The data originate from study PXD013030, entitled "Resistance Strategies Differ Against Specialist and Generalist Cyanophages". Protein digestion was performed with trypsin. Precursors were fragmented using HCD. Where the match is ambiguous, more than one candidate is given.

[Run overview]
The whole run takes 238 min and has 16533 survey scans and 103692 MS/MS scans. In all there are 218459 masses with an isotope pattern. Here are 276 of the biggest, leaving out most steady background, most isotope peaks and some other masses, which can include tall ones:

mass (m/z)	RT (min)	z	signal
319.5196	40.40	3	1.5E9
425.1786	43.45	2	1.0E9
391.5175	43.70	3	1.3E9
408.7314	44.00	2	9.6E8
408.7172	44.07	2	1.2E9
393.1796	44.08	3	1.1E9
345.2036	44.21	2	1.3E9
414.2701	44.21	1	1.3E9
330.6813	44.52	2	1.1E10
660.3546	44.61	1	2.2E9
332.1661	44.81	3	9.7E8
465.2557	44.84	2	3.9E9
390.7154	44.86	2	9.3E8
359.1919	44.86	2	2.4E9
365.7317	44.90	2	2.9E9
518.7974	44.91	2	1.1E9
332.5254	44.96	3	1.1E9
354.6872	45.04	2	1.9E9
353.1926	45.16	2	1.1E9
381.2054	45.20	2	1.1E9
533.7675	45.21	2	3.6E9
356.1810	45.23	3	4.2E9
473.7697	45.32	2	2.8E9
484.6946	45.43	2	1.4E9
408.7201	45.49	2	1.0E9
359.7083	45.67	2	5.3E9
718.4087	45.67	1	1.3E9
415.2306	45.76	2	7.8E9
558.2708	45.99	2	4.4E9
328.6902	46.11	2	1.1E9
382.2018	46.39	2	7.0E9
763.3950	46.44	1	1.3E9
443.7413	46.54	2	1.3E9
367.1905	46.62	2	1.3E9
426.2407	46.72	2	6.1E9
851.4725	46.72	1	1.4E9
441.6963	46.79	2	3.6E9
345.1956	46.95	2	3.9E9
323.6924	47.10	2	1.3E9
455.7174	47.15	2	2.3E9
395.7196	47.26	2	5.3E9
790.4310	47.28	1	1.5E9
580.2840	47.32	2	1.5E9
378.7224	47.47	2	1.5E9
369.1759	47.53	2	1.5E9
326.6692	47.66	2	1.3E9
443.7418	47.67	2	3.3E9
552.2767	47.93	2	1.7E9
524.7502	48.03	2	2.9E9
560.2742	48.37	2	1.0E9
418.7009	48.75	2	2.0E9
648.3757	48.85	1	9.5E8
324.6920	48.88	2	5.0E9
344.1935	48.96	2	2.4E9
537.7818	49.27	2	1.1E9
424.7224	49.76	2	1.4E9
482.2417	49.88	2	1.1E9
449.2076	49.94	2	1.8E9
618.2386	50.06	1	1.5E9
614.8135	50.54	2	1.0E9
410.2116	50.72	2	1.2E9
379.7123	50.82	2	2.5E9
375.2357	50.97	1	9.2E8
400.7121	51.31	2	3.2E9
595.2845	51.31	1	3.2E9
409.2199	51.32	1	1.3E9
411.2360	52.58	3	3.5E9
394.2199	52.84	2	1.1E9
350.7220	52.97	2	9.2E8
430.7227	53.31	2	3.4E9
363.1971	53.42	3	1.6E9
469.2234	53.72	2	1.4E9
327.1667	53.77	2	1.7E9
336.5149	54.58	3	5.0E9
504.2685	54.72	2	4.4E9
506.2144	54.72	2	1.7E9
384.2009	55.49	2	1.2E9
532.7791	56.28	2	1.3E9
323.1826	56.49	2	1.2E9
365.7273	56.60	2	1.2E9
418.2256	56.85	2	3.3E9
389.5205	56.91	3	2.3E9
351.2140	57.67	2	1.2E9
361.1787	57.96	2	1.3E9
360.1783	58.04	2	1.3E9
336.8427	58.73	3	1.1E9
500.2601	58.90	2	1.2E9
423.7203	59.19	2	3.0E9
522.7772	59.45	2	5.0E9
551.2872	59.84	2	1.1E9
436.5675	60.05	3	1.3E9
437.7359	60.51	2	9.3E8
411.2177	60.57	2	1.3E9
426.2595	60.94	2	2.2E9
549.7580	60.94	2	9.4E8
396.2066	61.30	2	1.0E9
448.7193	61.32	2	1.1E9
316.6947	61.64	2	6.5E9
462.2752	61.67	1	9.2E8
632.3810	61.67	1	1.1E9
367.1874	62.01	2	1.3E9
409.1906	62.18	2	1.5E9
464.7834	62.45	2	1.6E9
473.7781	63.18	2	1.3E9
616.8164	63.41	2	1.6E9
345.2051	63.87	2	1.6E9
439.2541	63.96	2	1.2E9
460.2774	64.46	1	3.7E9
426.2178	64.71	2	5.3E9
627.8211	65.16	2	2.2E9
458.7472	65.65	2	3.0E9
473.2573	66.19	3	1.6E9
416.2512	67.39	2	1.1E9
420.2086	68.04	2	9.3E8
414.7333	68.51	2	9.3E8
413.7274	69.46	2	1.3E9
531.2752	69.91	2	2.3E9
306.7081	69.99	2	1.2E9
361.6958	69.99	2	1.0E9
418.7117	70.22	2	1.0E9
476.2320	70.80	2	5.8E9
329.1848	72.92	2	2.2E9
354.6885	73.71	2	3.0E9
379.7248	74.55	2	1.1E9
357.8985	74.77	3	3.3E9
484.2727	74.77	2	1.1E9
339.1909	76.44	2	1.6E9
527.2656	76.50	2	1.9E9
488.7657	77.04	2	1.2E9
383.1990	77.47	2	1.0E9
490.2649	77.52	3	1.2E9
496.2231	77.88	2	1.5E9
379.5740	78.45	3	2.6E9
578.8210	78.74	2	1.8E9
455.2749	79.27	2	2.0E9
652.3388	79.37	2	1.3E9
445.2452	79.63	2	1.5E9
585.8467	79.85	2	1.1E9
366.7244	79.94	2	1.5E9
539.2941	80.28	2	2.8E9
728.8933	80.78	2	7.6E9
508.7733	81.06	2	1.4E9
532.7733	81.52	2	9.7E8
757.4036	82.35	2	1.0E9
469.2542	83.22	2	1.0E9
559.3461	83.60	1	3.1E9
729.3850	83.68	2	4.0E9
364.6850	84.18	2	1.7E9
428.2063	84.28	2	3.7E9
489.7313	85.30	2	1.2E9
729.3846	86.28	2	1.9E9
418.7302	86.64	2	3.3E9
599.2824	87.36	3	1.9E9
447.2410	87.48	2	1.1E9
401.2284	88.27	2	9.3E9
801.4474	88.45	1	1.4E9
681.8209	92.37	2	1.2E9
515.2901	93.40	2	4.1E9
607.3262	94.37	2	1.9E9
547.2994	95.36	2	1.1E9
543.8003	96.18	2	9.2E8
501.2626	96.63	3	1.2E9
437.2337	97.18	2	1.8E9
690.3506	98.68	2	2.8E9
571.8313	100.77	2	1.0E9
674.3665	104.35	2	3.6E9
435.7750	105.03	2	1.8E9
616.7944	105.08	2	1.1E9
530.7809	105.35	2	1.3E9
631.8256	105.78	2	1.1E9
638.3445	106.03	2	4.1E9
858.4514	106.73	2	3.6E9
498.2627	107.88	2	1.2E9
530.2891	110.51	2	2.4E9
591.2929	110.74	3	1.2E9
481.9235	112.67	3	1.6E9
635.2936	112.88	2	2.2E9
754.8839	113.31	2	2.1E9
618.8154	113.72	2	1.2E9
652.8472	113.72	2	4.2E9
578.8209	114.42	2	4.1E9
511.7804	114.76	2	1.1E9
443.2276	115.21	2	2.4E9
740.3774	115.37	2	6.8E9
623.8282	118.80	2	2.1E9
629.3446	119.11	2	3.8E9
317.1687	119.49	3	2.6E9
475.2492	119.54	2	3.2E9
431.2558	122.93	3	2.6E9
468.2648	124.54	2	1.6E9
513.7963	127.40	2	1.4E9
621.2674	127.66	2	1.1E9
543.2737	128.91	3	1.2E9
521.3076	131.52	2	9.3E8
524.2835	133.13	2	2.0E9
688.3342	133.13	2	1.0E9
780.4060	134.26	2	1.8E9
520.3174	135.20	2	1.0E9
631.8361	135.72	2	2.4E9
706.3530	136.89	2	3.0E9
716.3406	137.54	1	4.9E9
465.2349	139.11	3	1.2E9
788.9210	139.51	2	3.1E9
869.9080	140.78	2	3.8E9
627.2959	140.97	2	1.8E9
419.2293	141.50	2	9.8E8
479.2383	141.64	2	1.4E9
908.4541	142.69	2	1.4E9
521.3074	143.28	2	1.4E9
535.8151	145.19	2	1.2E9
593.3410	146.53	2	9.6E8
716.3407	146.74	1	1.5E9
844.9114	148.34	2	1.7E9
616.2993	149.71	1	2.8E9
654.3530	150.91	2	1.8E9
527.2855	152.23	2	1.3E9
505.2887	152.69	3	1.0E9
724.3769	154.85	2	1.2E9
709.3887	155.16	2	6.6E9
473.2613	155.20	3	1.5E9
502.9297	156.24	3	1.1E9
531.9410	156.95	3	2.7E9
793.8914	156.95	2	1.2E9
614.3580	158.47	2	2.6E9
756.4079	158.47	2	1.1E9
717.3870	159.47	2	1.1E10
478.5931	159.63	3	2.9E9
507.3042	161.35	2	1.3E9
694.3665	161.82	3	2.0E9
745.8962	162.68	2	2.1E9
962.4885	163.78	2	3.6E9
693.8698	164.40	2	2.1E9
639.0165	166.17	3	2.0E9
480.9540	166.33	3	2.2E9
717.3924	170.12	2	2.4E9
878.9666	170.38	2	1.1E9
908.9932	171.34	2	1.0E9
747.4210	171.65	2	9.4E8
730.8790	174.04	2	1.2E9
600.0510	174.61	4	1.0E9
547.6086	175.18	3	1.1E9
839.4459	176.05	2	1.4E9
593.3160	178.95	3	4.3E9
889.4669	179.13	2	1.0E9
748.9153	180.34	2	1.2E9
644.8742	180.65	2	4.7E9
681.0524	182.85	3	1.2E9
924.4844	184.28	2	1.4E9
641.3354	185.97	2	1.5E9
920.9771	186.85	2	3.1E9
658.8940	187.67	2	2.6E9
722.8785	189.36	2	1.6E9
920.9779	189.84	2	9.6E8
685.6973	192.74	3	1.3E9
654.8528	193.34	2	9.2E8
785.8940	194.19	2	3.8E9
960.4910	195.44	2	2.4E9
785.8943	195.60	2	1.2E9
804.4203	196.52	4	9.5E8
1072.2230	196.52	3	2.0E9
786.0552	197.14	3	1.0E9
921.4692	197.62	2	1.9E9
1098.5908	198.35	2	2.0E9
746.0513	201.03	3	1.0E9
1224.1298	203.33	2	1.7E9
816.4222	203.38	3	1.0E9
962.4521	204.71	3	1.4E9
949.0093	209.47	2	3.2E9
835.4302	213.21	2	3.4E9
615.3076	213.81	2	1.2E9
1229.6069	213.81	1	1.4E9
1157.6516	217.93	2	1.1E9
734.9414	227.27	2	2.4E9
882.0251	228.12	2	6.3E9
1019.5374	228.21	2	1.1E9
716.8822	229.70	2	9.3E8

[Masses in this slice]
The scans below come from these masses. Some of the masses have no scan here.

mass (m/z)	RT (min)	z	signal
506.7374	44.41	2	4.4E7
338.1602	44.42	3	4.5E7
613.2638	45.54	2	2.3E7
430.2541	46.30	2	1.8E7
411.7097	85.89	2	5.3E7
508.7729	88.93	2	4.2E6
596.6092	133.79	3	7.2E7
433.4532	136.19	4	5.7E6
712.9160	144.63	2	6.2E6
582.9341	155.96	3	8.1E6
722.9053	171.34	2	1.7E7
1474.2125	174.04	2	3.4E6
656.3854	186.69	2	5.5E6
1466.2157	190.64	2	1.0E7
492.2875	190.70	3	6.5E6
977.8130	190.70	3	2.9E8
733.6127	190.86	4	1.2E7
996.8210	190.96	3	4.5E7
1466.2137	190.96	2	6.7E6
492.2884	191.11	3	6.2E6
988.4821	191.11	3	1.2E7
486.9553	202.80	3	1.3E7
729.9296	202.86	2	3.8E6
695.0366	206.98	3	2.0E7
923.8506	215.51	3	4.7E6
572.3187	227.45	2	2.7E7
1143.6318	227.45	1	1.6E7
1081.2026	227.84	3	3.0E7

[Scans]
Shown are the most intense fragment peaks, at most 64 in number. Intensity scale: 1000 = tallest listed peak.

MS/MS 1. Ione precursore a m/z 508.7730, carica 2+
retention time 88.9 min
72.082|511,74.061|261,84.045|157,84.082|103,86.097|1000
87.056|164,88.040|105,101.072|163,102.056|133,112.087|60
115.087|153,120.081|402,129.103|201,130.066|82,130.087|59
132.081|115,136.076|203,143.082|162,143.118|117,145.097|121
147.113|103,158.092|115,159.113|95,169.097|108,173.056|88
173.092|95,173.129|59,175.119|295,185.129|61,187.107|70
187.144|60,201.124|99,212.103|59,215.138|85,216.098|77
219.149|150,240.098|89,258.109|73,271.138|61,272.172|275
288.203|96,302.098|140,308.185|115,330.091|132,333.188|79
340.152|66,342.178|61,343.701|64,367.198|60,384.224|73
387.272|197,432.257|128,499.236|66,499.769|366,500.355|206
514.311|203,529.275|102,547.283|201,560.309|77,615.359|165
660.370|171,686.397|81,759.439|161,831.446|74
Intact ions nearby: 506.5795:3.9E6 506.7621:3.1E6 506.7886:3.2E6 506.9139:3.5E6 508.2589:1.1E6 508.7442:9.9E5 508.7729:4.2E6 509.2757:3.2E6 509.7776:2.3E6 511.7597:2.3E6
Shortlist: {"QEVLDVASR": "99%"}
Peaks accounted for: 72.082 [V immonium]; 84.045 [E-H2O immonium]; 86.097 [L/I immonium]; 88.040 [D immonium]; 101.072 [a1]; 102.056 [E immonium]; 112.087 [R-NH3 immonium]; 158.092 [y1-NH3]; 175.119 [y1]; 240.098 [b2-H2O]; 258.109 [b2]; 333.188 [y3]; 340.152 [b3-NH3]; 432.257 [y4]; 499.769 [parent-H2O^2]; 529.275 [y5-H2O]; 547.283 [y5]; 660.370 [y6]; 759.439 [y7]

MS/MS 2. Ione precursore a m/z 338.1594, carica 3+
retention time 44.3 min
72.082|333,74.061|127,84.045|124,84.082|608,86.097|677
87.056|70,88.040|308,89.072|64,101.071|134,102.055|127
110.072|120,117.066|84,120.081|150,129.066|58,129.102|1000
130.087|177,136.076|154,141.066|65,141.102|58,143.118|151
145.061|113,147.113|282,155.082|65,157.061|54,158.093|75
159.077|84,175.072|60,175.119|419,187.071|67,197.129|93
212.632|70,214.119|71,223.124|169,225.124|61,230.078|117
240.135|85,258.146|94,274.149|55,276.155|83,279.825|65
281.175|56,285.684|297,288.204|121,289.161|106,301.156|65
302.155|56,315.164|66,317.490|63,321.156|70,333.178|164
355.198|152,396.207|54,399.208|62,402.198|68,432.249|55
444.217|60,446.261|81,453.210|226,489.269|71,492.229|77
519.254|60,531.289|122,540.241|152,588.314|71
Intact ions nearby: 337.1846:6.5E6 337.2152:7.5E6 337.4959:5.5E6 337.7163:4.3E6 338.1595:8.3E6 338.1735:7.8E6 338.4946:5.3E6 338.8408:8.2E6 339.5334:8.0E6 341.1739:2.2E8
Shortlist: {"SKEGASDYR": "90%"}
Peaks accounted for: 84.045 [E-H2O immonium]; 84.082 [K-NH3 immonium]; 88.040 [D immonium]; 102.055 [E immonium]; 136.076 [Y immonium]; 158.093 [y1-NH3]; 175.119 [y1]; 321.156 [y2-NH3]; 402.198 [b4]; 453.210 [y3]; 540.241 [y4]

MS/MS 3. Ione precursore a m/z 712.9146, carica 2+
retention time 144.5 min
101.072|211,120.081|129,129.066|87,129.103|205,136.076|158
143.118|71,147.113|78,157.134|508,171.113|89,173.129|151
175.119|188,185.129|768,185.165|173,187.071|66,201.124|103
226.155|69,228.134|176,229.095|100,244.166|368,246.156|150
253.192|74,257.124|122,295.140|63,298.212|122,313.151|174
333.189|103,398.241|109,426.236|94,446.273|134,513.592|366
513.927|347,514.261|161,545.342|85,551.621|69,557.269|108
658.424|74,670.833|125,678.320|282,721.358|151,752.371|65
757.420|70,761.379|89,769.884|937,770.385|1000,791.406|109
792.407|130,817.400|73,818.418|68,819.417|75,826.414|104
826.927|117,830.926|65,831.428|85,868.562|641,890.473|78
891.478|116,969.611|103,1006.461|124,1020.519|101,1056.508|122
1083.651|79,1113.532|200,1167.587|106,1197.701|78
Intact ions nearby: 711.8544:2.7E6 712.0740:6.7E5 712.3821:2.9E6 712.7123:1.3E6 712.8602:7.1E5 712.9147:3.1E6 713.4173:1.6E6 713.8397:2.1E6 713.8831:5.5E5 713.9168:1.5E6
Shortlist: {"INNNTPILVISAR": "99%"}
Peaks accounted for: 175.119 [y1]; 228.134 [b2]; 246.156 [y2]; 333.189 [y3]; 446.273 [y4]; 545.342 [y5]; 557.269 [b5]; 658.424 [y6]; 868.562 [y8]; 969.611 [y9]; 1083.651 [y10]; 1197.701 [y11]
Probably co-isolated: GAQFEVIPYGDAR [z=2] - 129.066 [b2]; 257.124 [b3]; 678.320 [y6]; 791.406 [y7]; 890.473 [y8]

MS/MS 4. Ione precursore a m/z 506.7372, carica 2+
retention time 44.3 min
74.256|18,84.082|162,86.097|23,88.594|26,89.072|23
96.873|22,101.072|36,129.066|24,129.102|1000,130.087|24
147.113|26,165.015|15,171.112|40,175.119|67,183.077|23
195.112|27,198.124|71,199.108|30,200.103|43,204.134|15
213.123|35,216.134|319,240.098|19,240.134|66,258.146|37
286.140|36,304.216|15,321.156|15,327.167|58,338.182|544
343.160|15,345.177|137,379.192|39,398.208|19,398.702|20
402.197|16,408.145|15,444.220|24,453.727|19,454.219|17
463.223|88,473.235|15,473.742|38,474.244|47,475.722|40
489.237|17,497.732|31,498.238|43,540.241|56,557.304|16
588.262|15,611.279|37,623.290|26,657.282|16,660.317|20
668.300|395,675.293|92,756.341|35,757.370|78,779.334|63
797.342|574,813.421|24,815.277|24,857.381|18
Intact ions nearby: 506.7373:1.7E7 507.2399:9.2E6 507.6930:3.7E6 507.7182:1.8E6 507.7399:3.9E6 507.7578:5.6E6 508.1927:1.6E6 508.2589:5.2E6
The same neutral mass as scan 2, in a different charge state and at about the same time. Recurring here: scan 2's b4, y1 and y4.
Shortlist: {"SKEGASDYR": "99%"}
Peaks accounted for: 84.082 [K-NH3 immonium]; 101.072 [int. GA-CO]; 129.066 [int. GA]; 175.119 [y1]; 198.124 [b2-H2O]; 199.108 [b2-NH3]; 216.134 [b2]; 240.134 [int. KE-H2O]; 258.146 [int. KE]; 321.156 [y2-NH3]; 327.167 [b3-H2O]; 338.182 [y2]; 345.177 [b3]; 402.197 [b4]; 454.219 [y8-H2O^2]; 463.223 [y8^2]; 473.235 [b5]; 497.732 [parent-H2O^2]; 540.241 [y4]; 611.279 [y5]; 657.282 [b7-H2O]; 668.300 [y6]; 675.293 [b7]; 779.334 [y7-H2O]; 797.342 [y7]

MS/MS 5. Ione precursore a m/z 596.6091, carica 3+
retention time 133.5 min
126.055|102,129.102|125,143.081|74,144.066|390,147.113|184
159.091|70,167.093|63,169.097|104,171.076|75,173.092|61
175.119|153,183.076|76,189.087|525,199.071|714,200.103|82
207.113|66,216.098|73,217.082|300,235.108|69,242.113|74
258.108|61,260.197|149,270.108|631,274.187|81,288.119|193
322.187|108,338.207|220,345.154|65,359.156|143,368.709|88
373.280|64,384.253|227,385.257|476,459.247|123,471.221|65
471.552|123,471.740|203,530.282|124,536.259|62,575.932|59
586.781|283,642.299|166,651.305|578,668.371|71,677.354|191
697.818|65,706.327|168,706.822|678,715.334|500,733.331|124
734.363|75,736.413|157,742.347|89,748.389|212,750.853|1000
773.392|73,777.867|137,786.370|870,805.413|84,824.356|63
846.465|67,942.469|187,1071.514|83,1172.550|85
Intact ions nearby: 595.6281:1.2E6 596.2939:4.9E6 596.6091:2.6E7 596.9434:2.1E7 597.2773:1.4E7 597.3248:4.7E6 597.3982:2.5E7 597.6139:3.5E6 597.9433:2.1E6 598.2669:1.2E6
Shortlist: {"DTAAQETEH[+57.0215]AFAHFR": "75%"}
Peaks accounted for: 143.081 [int. AA]; 173.092 [int. TA]; 175.119 [y1]; 189.087 [a2]; 199.071 [b2-H2O]; 200.103 [int. AQ]; 217.082 [b2]; 258.108 [int. QE]; 270.108 [b3-H2O]; 288.119 [b3]; 322.187 [y2]; 359.156 [b4]; 459.247 [y3]; 471.740 [y7^2]; 530.282 [y4]; 536.259 [y8^2]; 586.781 [y9^2]; 642.299 [y10-H2O^2]; 651.305 [y10^2]; 677.354 [y5]; 706.327 [y11-H2O^2]; 706.822 [y11-NH3^2]; 715.334 [y11^2]; 748.389 [y6]; 750.853 [y12^2]; 786.370 [y13^2]; 942.469 [y7]; 1071.514 [y8]; 1172.550 [y9]

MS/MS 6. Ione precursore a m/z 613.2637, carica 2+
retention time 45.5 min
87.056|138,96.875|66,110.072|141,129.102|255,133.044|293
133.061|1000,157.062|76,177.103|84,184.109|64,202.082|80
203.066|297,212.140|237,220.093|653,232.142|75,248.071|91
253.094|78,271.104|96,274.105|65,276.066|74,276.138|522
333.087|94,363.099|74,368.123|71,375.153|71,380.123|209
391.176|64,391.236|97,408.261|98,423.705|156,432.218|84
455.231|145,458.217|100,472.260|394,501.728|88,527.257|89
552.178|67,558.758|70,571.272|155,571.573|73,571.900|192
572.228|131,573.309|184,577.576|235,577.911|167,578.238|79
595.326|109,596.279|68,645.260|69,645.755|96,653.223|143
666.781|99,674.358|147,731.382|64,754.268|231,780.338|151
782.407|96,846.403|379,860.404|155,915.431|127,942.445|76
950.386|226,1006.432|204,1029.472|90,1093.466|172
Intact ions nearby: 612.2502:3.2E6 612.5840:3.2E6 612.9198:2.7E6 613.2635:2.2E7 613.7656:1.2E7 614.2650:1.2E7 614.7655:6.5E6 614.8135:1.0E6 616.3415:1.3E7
Shortlist: {"KM[+15.9949]PVTTGDC[+57.0215]SN": "99%"}
Peaks accounted for: 87.056 [N immonium]; 133.044 [C(cam) immonium]; 133.061 [y1]; 202.082 [y2-H2O]; 203.066 [y2-NH3]; 212.140 [b2-CH4SO]; 220.093 [y2]; 248.071 [int. C[+57.0215]S]; 274.105 [int. TGD]; 276.066 [int. DC[+57.0215]]; 276.138 [b2]; 333.087 [int. GDC[+57.0215]]; 363.099 [y3-NH3]; 375.153 [int. TTGD]; 380.123 [y3]; 408.261 [b4-CH4SO]; 423.705 [b8^2]; 455.231 [b4-NH3]; 472.260 [b4]; 552.178 [y5]; 571.272 [int. PVTTGD]; 573.309 [b5]; 653.223 [y6]; 674.358 [b6]; 731.382 [b7]; 754.268 [y7]; 782.407 [b8-CH4SO]; 846.403 [b8]; 950.386 [y9]; 1006.432 [b9]; 1029.472 [b10-CH4SO]; 1093.466 [b10]

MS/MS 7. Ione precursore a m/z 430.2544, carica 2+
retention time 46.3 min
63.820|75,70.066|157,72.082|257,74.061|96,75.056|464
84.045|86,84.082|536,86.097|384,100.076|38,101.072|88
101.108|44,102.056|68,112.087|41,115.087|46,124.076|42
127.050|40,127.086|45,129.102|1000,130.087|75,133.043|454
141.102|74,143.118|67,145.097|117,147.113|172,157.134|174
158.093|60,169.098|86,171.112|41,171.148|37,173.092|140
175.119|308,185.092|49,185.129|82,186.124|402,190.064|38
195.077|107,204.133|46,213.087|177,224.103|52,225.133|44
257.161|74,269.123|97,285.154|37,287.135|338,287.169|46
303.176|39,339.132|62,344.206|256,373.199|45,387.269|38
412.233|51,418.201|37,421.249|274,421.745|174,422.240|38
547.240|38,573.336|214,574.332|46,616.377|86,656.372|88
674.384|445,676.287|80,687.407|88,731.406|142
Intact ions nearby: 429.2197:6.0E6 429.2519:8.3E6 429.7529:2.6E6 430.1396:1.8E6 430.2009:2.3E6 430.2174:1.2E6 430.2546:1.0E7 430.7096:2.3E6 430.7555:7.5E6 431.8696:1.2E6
Shortlist: {"GKTGEVLR": "90%"}
Peaks accounted for: 72.082 [V immonium]; 74.061 [T immonium]; 84.045 [E-H2O immonium]; 84.082 [K-NH3 immonium]; 86.097 [L/I immonium]; 101.108 [K immonium]; 102.056 [E immonium]; 112.087 [R-NH3 immonium]; 158.093 [y1-NH3]; 169.098 [b2-NH3]; 175.119 [y1]; 186.124 [b2]; 287.169 [b3]; 387.269 [y3]; 421.249 [parent-H2O^2]; 421.745 [parent-NH3^2]; 573.336 [y5]; 656.372 [y6-H2O]; 674.384 [y6]

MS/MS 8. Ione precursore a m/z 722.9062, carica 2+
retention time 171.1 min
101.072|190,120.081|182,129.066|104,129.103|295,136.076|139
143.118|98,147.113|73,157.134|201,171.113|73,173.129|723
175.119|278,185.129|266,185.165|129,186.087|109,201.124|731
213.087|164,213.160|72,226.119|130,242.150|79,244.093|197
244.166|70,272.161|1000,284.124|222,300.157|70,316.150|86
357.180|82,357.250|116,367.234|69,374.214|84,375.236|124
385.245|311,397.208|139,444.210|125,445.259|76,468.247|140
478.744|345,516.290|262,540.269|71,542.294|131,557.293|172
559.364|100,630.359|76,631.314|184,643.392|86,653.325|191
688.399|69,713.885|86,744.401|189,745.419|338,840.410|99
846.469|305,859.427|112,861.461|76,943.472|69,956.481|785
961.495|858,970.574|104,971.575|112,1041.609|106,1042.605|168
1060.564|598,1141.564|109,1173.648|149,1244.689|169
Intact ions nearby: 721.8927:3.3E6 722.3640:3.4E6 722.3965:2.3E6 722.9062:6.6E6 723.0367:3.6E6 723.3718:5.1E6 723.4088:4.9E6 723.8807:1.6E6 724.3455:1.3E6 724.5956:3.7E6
Shortlist: {"SIALVDTGEALSLR": "99%"}
Peaks accounted for: 157.134 [int. IA-CO]; 173.129 [a2]; 175.119 [y1]; 185.129 [int. IA]; 185.165 [int. LV-CO]; 201.124 [b2]; 213.160 [int. LV]; 244.166 [a3]; 272.161 [b3]; 316.150 [int. VDT]; 357.250 [a4]; 367.234 [b4-H2O]; 375.236 [y3]; 385.245 [b4]; 688.399 [y6]; 745.419 [y7]; 846.469 [y8]; 961.495 [y9]; 1060.564 [y10]; 1173.648 [y11]; 1244.689 [y12]

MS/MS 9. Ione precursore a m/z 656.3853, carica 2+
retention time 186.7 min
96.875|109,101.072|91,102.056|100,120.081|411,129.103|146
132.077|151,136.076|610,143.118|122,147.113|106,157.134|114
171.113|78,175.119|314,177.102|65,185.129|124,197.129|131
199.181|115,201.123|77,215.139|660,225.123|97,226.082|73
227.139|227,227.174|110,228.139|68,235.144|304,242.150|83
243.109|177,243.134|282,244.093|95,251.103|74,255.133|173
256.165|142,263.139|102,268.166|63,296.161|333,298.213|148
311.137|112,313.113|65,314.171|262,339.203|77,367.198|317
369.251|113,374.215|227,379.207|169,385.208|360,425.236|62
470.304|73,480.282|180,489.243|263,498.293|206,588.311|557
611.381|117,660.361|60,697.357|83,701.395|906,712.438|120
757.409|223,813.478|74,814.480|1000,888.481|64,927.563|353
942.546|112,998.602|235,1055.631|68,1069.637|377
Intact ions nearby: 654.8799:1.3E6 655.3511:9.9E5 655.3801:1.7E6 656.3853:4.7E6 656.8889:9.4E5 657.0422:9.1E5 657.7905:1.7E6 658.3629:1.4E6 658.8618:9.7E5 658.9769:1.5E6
Shortlist: {"EIAALLLVDQAR": "99%"}
Peaks accounted for: 101.072 [Q immonium]; 102.056 [a1]; 157.134 [int. IA-CO]; 175.119 [y1]; 185.129 [int. IA]; 199.181 [int. LL-CO]; 215.139 [a2]; 225.123 [b2-H2O]; 227.174 [int. LL]; 243.134 [b2]; 244.093 [int. DQ]; 256.165 [int. IAA]; 296.161 [b3-H2O]; 298.213 [int. ALL]; 314.171 [b3]; 367.198 [b4-H2O]; 369.251 [int. IAAL]; 374.215 [y3]; 385.208 [b4]; 480.282 [b5-H2O]; 489.243 [y4]; 498.293 [b5]; 588.311 [y5]; 611.381 [b6]; 701.395 [y6]; 814.480 [y7]; 927.563 [y8]; 998.602 [y9]; 1069.637 [y10]

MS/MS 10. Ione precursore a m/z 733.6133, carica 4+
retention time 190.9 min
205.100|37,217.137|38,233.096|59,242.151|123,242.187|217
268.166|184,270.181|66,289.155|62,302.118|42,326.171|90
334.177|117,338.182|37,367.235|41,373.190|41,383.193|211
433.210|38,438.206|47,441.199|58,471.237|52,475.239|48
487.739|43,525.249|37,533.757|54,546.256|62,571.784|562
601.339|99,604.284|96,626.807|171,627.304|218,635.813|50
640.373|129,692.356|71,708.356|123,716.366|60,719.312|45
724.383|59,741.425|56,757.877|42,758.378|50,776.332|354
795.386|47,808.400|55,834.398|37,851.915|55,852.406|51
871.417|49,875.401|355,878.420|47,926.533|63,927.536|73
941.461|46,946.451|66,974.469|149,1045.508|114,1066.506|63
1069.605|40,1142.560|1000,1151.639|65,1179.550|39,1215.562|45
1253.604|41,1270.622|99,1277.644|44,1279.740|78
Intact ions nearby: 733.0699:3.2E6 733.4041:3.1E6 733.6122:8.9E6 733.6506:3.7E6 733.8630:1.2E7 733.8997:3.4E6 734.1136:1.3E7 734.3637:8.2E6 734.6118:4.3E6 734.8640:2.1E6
Shortlist: {"GIYPAVDPLDSTSTMLQPAVVGDEHYR": "99%"}
Peaks accounted for: 205.100 [int. TM-CO]; 233.096 [int. TM]; 242.151 [int. LQ]; 268.166 [int. PAV]; 270.181 [int. AVV]; 326.171 [int. DPL]; 334.177 [b3]; 338.182 [y2]; 367.235 [int. PAVV]; 373.190 [int. MLQ]; 383.193 [int. PAVD]; 433.210 [int. STML]; 438.206 [y7^2]; 441.199 [int. DPLD]; 475.239 [y3]; 487.739 [y8^2]; 571.784 [y10^2]; 601.339 [b6]; 604.284 [y4]; 626.807 [y11-H2O^2]; 627.304 [y11-NH3^2]; 635.813 [y11^2]; 692.356 [y12^2]; 716.366 [b7]; 719.312 [y5]; 757.877 [y13^2]; 758.378 [y13^2 M+1]; 776.332 [y6]; 808.400 [y14^2]; 834.398 [y23^3]; 851.915 [y15^2]; 875.401 [y7]; 974.469 [y8]; 1045.508 [y9]; 1142.560 [y10]; 1253.604 [y11-NH3]; 1270.622 [y11]

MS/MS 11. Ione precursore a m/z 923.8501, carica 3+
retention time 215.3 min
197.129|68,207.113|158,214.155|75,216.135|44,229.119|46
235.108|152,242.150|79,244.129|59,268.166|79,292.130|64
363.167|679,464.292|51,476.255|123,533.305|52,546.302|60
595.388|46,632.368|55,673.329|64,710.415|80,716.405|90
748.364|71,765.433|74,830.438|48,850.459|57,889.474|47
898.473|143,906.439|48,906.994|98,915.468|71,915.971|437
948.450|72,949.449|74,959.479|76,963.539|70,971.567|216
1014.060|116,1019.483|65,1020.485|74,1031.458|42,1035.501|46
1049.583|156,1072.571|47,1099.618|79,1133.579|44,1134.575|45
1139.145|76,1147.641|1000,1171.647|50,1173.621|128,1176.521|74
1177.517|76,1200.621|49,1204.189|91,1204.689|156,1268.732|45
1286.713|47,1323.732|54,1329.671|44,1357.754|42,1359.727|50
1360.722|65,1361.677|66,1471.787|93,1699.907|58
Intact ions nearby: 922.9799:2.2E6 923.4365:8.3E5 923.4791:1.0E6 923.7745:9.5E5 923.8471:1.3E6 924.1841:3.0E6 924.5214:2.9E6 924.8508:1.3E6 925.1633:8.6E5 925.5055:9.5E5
Shortlist: {"AYQLPVATLIDINAISDPNKVTVGTR": "90%"}
Peaks accounted for: 197.129 [int. PV]; 207.113 [a2]; 214.155 [int. QL-CO]; 229.119 [int. ID]; 235.108 [b2]; 242.150 [int. QL]; 268.166 [int. PVA]; 292.130 [int. YQ]; 363.167 [b3]; 476.255 [b4]; 533.305 [y5]; 632.368 [y6]; 850.459 [y16^2]; 898.473 [y17-NH3^2]; 906.994 [y17^2]; 963.539 [y18^2]; 971.567 [y9]; 1014.060 [y19^2]; 1049.583 [y20^2]; 1139.145 [y22-NH3^2]; 1147.641 [y22^2]; 1173.621 [y11]; 1204.189 [y23^2]; 1204.689 [y23^2 M+1]; 1286.713 [y12]; 1357.754 [y13]; 1471.787 [y14]; 1699.907 [y16]

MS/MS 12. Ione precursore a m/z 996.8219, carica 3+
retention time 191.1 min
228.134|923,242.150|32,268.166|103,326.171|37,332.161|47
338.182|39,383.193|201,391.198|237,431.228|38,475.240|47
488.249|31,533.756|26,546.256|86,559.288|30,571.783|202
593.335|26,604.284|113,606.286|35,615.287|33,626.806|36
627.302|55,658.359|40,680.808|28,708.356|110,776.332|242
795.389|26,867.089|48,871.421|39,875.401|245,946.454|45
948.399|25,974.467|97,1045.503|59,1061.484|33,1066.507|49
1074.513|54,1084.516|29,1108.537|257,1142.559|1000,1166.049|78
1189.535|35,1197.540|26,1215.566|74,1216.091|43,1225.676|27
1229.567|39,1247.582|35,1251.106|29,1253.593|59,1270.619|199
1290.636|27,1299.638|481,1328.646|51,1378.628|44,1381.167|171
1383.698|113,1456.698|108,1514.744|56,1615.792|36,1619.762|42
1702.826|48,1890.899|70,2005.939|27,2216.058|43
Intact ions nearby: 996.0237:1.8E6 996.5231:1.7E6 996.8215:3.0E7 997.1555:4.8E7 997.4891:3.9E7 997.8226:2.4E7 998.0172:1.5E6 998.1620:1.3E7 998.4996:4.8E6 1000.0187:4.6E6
Against scan 10, the neutral mass is about 57.02 Da heavier. Recurring here: that scan's y4, y6, y7, y8, y9, y10, y10^2 and y11. Shifted by that mass: scan 10's b3 to 391.198, b6 to 658.359.
Shortlist: {"[+57.0215]-GIYPAVDPLDSTSTMLQPAVVGDEHYR": "70%"}
Peaks accounted for: 228.134 [b2]; 242.150 [int. LQ]; 268.166 [int. PAV]; 326.171 [int. DPL]; 332.161 [int. YPA]; 338.182 [y2]; 383.193 [int. PAVD]; 391.198 [b3]; 431.228 [int. YPAV]; 475.240 [y3]; 488.249 [b4]; 559.288 [b5]; 571.783 [y10^2]; 604.284 [y4]; 626.806 [y11-H2O^2]; 627.302 [y11-NH3^2]; 658.359 [b6]; 776.332 [y6]; 875.401 [y7]; 974.467 [y8]; 1045.503 [y9]; 1108.537 [y20^2]; 1142.559 [y10]; 1166.049 [y21^2]; 1251.106 [y23^2]; 1253.593 [y11-NH3]; 1270.619 [y11]; 1299.638 [y24^2]; 1381.167 [y25^2]; 1383.698 [y12]; 1456.698 [b14-H2O]; 1514.744 [y13]; 1615.792 [y14]; 1702.826 [y15]; 1890.899 [y17]; 2005.939 [y18]; 2216.058 [y20]

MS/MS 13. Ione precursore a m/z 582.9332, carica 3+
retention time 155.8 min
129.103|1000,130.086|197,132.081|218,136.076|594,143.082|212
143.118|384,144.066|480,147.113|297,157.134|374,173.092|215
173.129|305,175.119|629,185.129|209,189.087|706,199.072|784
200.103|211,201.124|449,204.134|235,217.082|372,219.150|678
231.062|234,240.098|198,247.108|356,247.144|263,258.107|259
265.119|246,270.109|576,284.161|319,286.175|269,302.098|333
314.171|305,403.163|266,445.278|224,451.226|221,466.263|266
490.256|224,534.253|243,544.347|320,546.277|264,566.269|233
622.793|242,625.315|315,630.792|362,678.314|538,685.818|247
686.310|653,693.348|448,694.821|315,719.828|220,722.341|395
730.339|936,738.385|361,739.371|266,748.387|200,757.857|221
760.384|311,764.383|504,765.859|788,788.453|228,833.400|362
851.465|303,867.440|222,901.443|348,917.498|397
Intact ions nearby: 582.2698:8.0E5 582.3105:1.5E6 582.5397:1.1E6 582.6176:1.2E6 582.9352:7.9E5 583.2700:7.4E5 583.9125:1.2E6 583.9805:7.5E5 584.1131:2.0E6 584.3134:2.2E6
Shortlist: {"DTAAQETEHAFAH[+15.9949]FR": "70%"}
Peaks accounted for: 175.119 [y1]; 189.087 [a2]; 199.072 [b2-H2O]; 217.082 [b2]; 270.109 [b3-H2O]; 451.226 [y7^2]; 546.277 [y4]; 566.269 [y9^2]; 630.792 [y10^2]; 685.818 [y11-H2O^2]; 686.310 [y11-NH3^2]; 693.348 [y5]; 694.821 [y11^2]; 730.339 [y12^2]; 764.383 [y6]; 765.859 [y13^2]; 901.443 [y7]

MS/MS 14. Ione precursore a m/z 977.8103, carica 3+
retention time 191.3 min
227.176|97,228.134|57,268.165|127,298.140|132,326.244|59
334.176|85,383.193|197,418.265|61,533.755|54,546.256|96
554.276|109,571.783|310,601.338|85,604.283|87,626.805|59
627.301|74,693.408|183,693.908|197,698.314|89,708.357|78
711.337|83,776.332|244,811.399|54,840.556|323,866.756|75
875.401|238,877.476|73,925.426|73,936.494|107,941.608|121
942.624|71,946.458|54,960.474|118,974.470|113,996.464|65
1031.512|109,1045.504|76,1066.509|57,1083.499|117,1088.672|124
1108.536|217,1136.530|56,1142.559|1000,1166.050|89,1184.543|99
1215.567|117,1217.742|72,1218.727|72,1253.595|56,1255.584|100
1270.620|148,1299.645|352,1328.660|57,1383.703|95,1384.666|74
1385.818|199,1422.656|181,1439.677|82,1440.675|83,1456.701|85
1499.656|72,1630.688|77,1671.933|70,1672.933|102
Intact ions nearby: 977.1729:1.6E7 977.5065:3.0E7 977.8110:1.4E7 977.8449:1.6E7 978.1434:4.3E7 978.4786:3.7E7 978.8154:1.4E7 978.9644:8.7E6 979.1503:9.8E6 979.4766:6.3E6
The same neutral mass as scan 10, at another charge and at about the same time. Recurring here: scan 10's y4, y6, y7, y8, y9, y10, y10^2 and y11.
Shortlist: {"GIYPAVDPLDSTSTMLQPAVVGDEHYR": "90%"}
Peaks accounted for: 268.165 [int. PAV]; 334.176 [b3]; 383.193 [int. PAVD]; 571.783 [y10^2]; 601.338 [b6]; 604.283 [y4]; 626.805 [y11-H2O^2]; 627.301 [y11-NH3^2]; 776.332 [y6]; 866.756 [y24^3]; 875.401 [y7]; 974.470 [y8]; 1045.504 [y9]; 1108.536 [y20^2]; 1142.559 [y10]; 1166.050 [y21^2]; 1253.595 [y11-NH3]; 1270.620 [y11]; 1383.703 [y12]

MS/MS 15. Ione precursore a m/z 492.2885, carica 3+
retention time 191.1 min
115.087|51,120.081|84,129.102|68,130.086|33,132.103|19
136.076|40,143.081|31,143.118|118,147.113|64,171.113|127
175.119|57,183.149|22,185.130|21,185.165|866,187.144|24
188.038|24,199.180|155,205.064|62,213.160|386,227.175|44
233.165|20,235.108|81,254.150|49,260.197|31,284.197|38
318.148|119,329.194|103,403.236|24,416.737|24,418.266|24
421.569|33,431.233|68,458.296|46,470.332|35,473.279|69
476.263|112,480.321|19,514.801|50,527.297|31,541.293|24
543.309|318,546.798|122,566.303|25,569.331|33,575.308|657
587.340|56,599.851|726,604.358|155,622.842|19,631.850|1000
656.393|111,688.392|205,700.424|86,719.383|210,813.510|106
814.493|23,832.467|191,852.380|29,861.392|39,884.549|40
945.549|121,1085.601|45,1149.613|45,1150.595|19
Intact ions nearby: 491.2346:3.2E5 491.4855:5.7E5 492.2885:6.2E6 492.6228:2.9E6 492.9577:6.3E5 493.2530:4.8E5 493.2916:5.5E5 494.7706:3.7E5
Shortlist: {"VLIGM[+15.9949]LLDKFGPR": "99%"}
Peaks accounted for: 120.081 [F immonium]; 143.118 [int. IG-CO]; 171.113 [int. IG]; 175.119 [y1]; 185.165 [a2]; 199.180 [int. LI-CO]; 205.064 [int. GM[+15.9949]]; 213.160 [b2]; 227.175 [int. LI]; 284.197 [int. LIG]; 318.148 [int. IGM[+15.9949]]; 329.194 [y3]; 416.737 [y7^2]; 421.569 [y11^3]; 431.233 [int. LIGM[+15.9949]]; 473.279 [y8^2]; 476.263 [y4]; 514.801 [y9-CH4SO^2]; 543.309 [y10-CH4SO^2]; 546.798 [y9^2]; 566.303 [y10-H2O^2]; 575.308 [y10^2]; 599.851 [y11-CH4SO^2]; 604.358 [y5]; 622.842 [y11-H2O^2]; 631.850 [y11^2]; 656.393 [y12-CH4SO^2]; 688.392 [y12^2]; 719.383 [y6]; 832.467 [y7]; 945.549 [y8]; 1149.613 [y10]

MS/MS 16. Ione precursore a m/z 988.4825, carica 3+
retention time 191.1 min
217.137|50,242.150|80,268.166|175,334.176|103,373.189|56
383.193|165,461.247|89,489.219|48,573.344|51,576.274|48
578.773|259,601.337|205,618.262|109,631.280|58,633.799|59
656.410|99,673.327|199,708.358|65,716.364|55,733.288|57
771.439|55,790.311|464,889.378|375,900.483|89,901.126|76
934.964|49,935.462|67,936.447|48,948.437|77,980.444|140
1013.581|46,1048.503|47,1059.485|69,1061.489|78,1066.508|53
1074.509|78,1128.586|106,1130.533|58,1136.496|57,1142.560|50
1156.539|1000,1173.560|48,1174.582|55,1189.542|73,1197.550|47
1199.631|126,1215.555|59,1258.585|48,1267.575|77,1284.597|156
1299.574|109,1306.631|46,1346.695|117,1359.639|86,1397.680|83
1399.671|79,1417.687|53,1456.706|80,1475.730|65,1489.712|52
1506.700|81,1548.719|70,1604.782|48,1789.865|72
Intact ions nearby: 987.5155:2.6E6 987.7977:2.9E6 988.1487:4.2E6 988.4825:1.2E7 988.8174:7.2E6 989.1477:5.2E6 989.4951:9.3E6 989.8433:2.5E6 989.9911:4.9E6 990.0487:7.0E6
Shortlist: none found

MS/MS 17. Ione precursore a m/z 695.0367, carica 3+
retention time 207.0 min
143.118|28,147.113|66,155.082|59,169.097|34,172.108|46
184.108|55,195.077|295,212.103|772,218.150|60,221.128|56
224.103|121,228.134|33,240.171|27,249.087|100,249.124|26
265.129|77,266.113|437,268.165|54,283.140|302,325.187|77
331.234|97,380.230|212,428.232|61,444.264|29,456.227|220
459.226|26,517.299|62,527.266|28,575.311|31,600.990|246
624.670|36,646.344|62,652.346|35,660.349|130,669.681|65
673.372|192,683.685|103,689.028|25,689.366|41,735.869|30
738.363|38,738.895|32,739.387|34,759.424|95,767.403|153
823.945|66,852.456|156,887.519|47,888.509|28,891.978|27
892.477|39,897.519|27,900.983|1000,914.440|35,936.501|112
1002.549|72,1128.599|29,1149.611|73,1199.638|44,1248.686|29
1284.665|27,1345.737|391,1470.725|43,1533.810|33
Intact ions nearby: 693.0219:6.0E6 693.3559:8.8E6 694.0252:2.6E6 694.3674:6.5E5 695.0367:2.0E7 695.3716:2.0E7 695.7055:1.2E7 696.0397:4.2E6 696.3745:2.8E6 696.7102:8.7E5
Shortlist: {"NPAPGLGMPVFDKLEADLAK": "99%"}
Peaks accounted for: 147.113 [y1]; 155.082 [int. PG]; 169.097 [int. PA]; 184.108 [a2]; 195.077 [b2-NH3]; 212.103 [b2]; 218.150 [y2]; 228.134 [int. GLG]; 265.129 [b3-H2O]; 266.113 [b3-NH3]; 268.165 [int. PGL]; 283.140 [b3]; 325.187 [int. PGLG]; 331.234 [y3]; 444.264 [y8^2]; 456.227 [int. PGLGM]; 459.226 [int. PVFD]; 517.299 [y5]; 575.311 [y10^2]; 600.990 [y17^3]; 624.670 [y18^3]; 646.344 [y6]; 673.372 [y12^2]; 689.028 [parent-H2O^3]; 689.366 [parent-NH3^3]; 738.363 [b8]; 738.895 [y13^2]; 759.424 [y7]; 767.403 [y14^2]; 823.945 [y15^2]; 852.456 [y16^2]; 887.519 [y8]; 891.978 [y17-H2O^2]; 892.477 [y17-NH3^2]; 900.983 [y17^2]; 936.501 [y18^2]; 1002.549 [y9]; 1149.611 [y10]; 1248.686 [y11]; 1345.737 [y12]; 1533.810 [y14]

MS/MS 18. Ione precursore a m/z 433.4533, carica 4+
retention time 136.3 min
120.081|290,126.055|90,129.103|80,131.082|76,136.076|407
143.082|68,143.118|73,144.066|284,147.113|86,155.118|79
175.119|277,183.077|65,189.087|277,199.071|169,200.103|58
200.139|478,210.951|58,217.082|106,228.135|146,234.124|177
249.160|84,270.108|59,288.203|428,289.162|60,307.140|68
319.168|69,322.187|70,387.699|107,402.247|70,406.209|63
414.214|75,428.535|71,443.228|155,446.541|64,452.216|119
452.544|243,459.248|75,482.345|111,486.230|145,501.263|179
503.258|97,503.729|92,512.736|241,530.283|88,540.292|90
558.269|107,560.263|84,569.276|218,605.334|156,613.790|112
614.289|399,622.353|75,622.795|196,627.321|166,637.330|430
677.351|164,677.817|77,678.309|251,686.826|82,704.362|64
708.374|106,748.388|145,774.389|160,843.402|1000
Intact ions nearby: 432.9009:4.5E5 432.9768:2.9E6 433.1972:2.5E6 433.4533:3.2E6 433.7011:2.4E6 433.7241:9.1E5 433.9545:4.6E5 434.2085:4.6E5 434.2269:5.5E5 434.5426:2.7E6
Shortlist: {"DTAAQETEHAFAHFR": "99%"}
Peaks accounted for: 120.081 [F immonium]; 175.119 [y1]; 189.087 [a2]; 199.071 [b2-H2O]; 217.082 [b2]; 270.108 [b3-H2O]; 322.187 [y2]; 443.228 [y7^2]; 459.248 [y3]; 530.283 [y4]; 558.269 [y9^2]; 613.790 [y10-H2O^2]; 614.289 [y10-NH3^2]; 622.795 [y10^2]; 677.351 [y5]; 677.817 [y11-H2O^2]; 678.309 [y11-NH3^2]; 686.826 [y11^2]; 748.388 [y6]
Probably co-isolated: VRDDQLGGIFSHDIR [z=4] - 288.203 [y2]; 486.230 [b4]; 540.292 [y4]; 627.321 [y5]; 774.389 [y6]

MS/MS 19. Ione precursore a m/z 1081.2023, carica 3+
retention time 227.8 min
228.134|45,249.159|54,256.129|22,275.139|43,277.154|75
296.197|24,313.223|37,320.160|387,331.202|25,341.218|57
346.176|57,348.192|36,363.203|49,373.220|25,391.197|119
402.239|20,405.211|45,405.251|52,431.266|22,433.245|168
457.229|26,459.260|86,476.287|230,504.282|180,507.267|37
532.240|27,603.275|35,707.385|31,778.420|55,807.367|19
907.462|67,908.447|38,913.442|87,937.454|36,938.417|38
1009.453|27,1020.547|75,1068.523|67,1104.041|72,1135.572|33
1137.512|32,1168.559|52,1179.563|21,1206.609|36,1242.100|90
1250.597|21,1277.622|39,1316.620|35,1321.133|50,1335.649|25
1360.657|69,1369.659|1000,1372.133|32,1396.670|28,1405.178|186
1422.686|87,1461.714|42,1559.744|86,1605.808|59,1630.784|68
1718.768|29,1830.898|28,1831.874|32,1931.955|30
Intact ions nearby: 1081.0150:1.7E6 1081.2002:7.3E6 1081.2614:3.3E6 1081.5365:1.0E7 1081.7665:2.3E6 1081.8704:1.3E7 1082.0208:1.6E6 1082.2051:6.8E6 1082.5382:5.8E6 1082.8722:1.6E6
Shortlist: {"GVYLAPSAFEAGFTSLAHSEADIEATVNAFR": "99%"}
Peaks accounted for: 249.159 [int. YL-CO]; 256.129 [int. APS]; 277.154 [int. YL]; 320.160 [b3]; 348.192 [int. YLA]; 405.251 [a4]; 433.245 [b4]; 476.287 [a5]; 504.282 [b5]; 507.267 [y4]; 532.240 [int. PSAFE]; 603.275 [int. PSAFEA]; 707.385 [y6]; 778.420 [y7]; 907.462 [y8]; 1020.547 [y9]; 1068.523 [y20^2]; 1104.041 [y21^2]; 1135.572 [y10]; 1168.559 [y22^2]; 1206.609 [y11]; 1242.100 [y23^2]; 1277.622 [y24^2]; 1321.133 [y25^2]; 1335.649 [y12]; 1360.657 [y26-H2O^2]; 1369.659 [y26^2]; 1396.670 [y27-NH3^2]; 1405.178 [y27^2]; 1422.686 [y13]; 1461.714 [y28^2]; 1559.744 [y14]; 1630.784 [y15]; 1830.898 [y17]; 1931.955 [y18]

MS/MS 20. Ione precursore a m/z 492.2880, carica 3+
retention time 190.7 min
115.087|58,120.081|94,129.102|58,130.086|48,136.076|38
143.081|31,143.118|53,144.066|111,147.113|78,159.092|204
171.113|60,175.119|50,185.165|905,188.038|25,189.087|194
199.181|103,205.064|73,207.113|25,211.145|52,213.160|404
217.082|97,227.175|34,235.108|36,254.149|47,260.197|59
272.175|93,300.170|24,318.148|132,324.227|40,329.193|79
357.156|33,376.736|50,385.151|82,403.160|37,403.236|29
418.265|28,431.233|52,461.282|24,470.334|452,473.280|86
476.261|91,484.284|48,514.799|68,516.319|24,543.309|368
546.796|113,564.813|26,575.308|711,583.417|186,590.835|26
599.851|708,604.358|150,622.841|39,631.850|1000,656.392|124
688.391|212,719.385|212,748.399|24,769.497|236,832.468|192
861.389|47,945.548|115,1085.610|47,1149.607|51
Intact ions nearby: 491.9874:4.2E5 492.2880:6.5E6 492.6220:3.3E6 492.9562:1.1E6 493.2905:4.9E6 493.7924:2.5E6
The same precursor as scan 15 and at about the same time. Shared peaks include scan 15's y7, y8, y8^2, y9^2, y10, y10^2, y11^2 and y12^2.
Shortlist: {"VLIGM[+15.9949]LLDKFGPR": "99%"}
Peaks accounted for: 120.081 [F immonium]; 143.118 [int. IG-CO]; 171.113 [int. IG]; 175.119 [y1]; 185.165 [a2]; 199.181 [int. LI-CO]; 205.064 [int. GM[+15.9949]]; 213.160 [b2]; 227.175 [int. LI]; 272.175 [y2]; 318.148 [int. IGM[+15.9949]]; 329.193 [y3]; 431.233 [int. LIGM[+15.9949]]; 473.280 [y8^2]; 476.261 [y4]; 514.799 [y9-CH4SO^2]; 543.309 [y10-CH4SO^2]; 546.796 [y9^2]; 575.308 [y10^2]; 599.851 [y11-CH4SO^2]; 604.358 [y5]; 622.841 [y11-H2O^2]; 631.850 [y11^2]; 656.392 [y12-CH4SO^2]; 688.391 [y12^2]; 719.385 [y6]; 832.468 [y7]; 945.548 [y8]; 1085.610 [y10-CH4SO]; 1149.607 [y10]

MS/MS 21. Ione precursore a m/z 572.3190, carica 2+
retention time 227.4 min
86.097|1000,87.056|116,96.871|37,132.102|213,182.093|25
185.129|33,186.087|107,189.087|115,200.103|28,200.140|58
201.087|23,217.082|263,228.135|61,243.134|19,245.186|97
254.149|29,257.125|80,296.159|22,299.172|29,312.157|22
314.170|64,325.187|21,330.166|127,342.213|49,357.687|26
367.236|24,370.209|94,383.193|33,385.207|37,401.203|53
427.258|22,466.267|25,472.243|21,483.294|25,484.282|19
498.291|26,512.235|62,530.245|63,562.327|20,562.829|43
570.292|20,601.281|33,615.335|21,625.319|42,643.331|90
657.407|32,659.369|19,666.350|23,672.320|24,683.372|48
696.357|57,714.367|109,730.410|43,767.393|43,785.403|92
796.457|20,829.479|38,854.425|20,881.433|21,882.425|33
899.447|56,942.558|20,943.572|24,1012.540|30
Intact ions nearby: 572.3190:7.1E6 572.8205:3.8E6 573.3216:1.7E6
Shortlist: {"SELAELAANIL": "99%"}
Peaks accounted for: 86.097 [L/I immonium]; 87.056 [N immonium]; 132.102 [y1]; 185.129 [int. LA]; 186.087 [int. AN]; 189.087 [a2]; 200.140 [int. NI-CO]; 201.087 [int. AE]; 217.082 [b2]; 228.135 [int. NI]; 243.134 [int. EL]; 245.186 [y2]; 257.125 [int. AAN]; 296.159 [int. ELA-H2O]; 299.172 [int. ANI]; 312.157 [b3-H2O]; 314.170 [int. ELA]; 330.166 [b3]; 370.209 [int. LAAN]; 383.193 [b4-H2O]; 385.207 [int. AELA]; 401.203 [b4]; 427.258 [int. LAEL]; 484.282 [y5-NH3]; 512.235 [b5-H2O]; 530.245 [b5]; 615.335 [a6]; 625.319 [b6-H2O]; 643.331 [b6]; 696.357 [b7-H2O]; 714.367 [b7]; 767.393 [b8-H2O]; 785.403 [b8]; 796.457 [y8-H2O]; 881.433 [b9-H2O]; 882.425 [b9-NH3]; 899.447 [b9]; 1012.540 [b10]

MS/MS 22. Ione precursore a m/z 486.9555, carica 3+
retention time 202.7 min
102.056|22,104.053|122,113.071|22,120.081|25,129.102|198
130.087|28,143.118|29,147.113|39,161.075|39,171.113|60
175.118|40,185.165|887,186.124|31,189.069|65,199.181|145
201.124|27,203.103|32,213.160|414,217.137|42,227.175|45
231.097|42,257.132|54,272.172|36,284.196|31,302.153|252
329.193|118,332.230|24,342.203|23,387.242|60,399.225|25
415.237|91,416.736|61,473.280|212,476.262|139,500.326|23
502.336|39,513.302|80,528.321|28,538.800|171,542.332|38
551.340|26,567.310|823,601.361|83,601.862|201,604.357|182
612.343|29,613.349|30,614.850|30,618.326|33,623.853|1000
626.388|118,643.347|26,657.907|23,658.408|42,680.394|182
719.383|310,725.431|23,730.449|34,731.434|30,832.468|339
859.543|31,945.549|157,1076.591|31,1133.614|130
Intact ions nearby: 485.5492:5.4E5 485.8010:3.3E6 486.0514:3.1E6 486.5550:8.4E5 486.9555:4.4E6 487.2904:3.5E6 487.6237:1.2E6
Compared with scan 20, the neutral mass is about 16.00 Da lighter. Shared peaks include scan 20's y2, y3, y4, y5, y6, y7, y8 and y8^2. Moved by the same mass, divided by the ion's charge: that scan's y9^2 to 538.800, y10 to 1133.614, y10^2 to 567.310, y11^2 to 623.853, y12^2 to 680.394.
Shortlist: {"VLIGMLLDKFGPR": "99%"}
Peaks accounted for: 104.053 [M immonium]; 120.081 [F immonium]; 143.118 [int. IG-CO]; 161.075 [int. GM-CO]; 171.113 [int. IG]; 175.118 [y1]; 185.165 [a2]; 189.069 [int. GM]; 199.181 [int. LI-CO]; 213.160 [b2]; 227.175 [int. LI]; 272.172 [y2]; 284.196 [int. LIG]; 302.153 [int. IGM]; 329.193 [y3]; 342.203 [int. LLD]; 415.237 [int. LIGM]; 416.736 [y7^2]; 473.280 [y8^2]; 476.262 [y4]; 538.800 [y9^2]; 567.310 [y10^2]; 604.357 [y5]; 614.850 [y11-H2O^2]; 623.853 [y11^2]; 680.394 [y12^2]; 719.383 [y6]; 832.468 [y7]; 945.549 [y8]; 1076.591 [y9]; 1133.614 [y10]

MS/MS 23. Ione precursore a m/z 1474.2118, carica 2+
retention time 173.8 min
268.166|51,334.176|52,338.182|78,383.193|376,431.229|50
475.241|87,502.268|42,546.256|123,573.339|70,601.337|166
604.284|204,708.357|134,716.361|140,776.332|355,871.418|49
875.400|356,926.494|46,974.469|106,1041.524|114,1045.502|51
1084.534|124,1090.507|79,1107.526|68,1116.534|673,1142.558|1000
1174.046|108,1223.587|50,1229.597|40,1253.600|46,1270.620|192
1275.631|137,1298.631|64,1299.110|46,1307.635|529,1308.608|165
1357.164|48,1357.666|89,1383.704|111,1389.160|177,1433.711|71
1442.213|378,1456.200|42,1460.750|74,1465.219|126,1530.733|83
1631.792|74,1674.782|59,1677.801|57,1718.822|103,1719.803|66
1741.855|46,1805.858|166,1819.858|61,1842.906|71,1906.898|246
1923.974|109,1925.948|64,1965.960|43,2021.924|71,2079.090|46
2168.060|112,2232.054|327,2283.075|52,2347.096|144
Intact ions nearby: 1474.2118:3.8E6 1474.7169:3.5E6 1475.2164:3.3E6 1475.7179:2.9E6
Relative to scan 10, the neutral mass is about 15.98 Da heavier. Recurring here: scan 10's y3, y4, y6, y7, y8, y9, y10 and y11.
Shortlist: {"GIYPAVDPLDSTSTM[+15.9949]LQPAVVGDEHYR": "99%"}
Peaks accounted for: 268.166 [int. PAV]; 334.176 [b3]; 338.182 [y2]; 383.193 [int. PAVD]; 431.229 [b4]; 475.241 [y3]; 502.268 [b5]; 573.339 [a6]; 601.337 [b6]; 604.284 [y4]; 716.361 [b7]; 776.332 [y6]; 875.400 [y7]; 926.494 [b9]; 974.469 [y8]; 1041.524 [b10]; 1045.502 [y9]; 1084.534 [y20-CH4SO^2]; 1107.526 [y20-H2O^2]; 1116.534 [y20^2]; 1142.558 [y10]; 1174.046 [y21^2]; 1223.587 [y22^2]; 1229.597 [b12]; 1253.600 [y11-NH3]; 1270.620 [y11]; 1275.631 [y24-CH4SO^2]; 1298.631 [b13-H2O]; 1299.110 [y24-NH3^2]; 1307.635 [y24^2]; 1357.164 [y25-CH4SO^2]; 1357.666 [y25-CH4SO^2 M+1]; 1383.704 [y12]; 1389.160 [y25^2]; 1442.213 [parent-CH4SO^2]; 1465.219 [parent-H2O^2]; 1530.733 [y13]; 1631.792 [y14]; 1677.801 [b16]; 1718.822 [y15]; 1741.855 [b17-CH4SO]; 1805.858 [b17]; 1819.858 [y16]; 1842.906 [y17-CH4SO]; 1906.898 [y17]; 2021.924 [y18]; 2168.060 [y20-CH4SO]; 2232.054 [y20]; 2283.075 [y21-CH4SO]; 2347.096 [y21]

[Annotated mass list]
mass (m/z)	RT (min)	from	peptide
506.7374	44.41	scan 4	SKEGASDYR
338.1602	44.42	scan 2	SKEGASDYR
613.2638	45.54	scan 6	KM[+15.9949]PVTTGDC[+57.0215]SN
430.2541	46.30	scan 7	GKTGEVLR
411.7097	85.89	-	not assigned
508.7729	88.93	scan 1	QEVLDVASR
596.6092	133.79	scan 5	DTAAQETEH[+57.0215]AFAHFR (uncertain)
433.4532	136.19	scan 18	DTAAQETEHAFAHFR
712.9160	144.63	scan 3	INNNTPILVISAR
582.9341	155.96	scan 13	DTAAQETEHAFAH[+15.9949]FR (uncertain)
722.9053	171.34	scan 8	SIALVDTGEALSLR
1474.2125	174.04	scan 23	GIYPAVDPLDSTSTM[+15.9949]LQPAVVGDEHYR
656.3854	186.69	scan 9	EIAALLLVDQAR
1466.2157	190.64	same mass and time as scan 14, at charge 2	GIYPAVDPLDSTSTMLQPAVVGDEHYR
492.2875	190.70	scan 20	VLIGM[+15.9949]LLDKFGPR
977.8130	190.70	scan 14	GIYPAVDPLDSTSTMLQPAVVGDEHYR
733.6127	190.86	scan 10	GIYPAVDPLDSTSTMLQPAVVGDEHYR
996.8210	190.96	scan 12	[+57.0215]-GIYPAVDPLDSTSTMLQPAVVGDEHYR (uncertain)
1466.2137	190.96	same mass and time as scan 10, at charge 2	GIYPAVDPLDSTSTMLQPAVVGDEHYR
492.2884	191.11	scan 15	VLIGM[+15.9949]LLDKFGPR
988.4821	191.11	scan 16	not assigned
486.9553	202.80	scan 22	VLIGMLLDKFGPR
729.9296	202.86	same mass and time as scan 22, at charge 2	VLIGMLLDKFGPR
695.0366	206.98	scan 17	NPAPGLGMPVFDKLEADLAK
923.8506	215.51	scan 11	AYQLPVATLIDINAISDPNKVTVGTR
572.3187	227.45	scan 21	SELAELAANIL
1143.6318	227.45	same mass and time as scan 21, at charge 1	SELAELAANIL
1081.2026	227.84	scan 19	GVYLAPSAFEAGFTSLAHSEADIEATVNAFR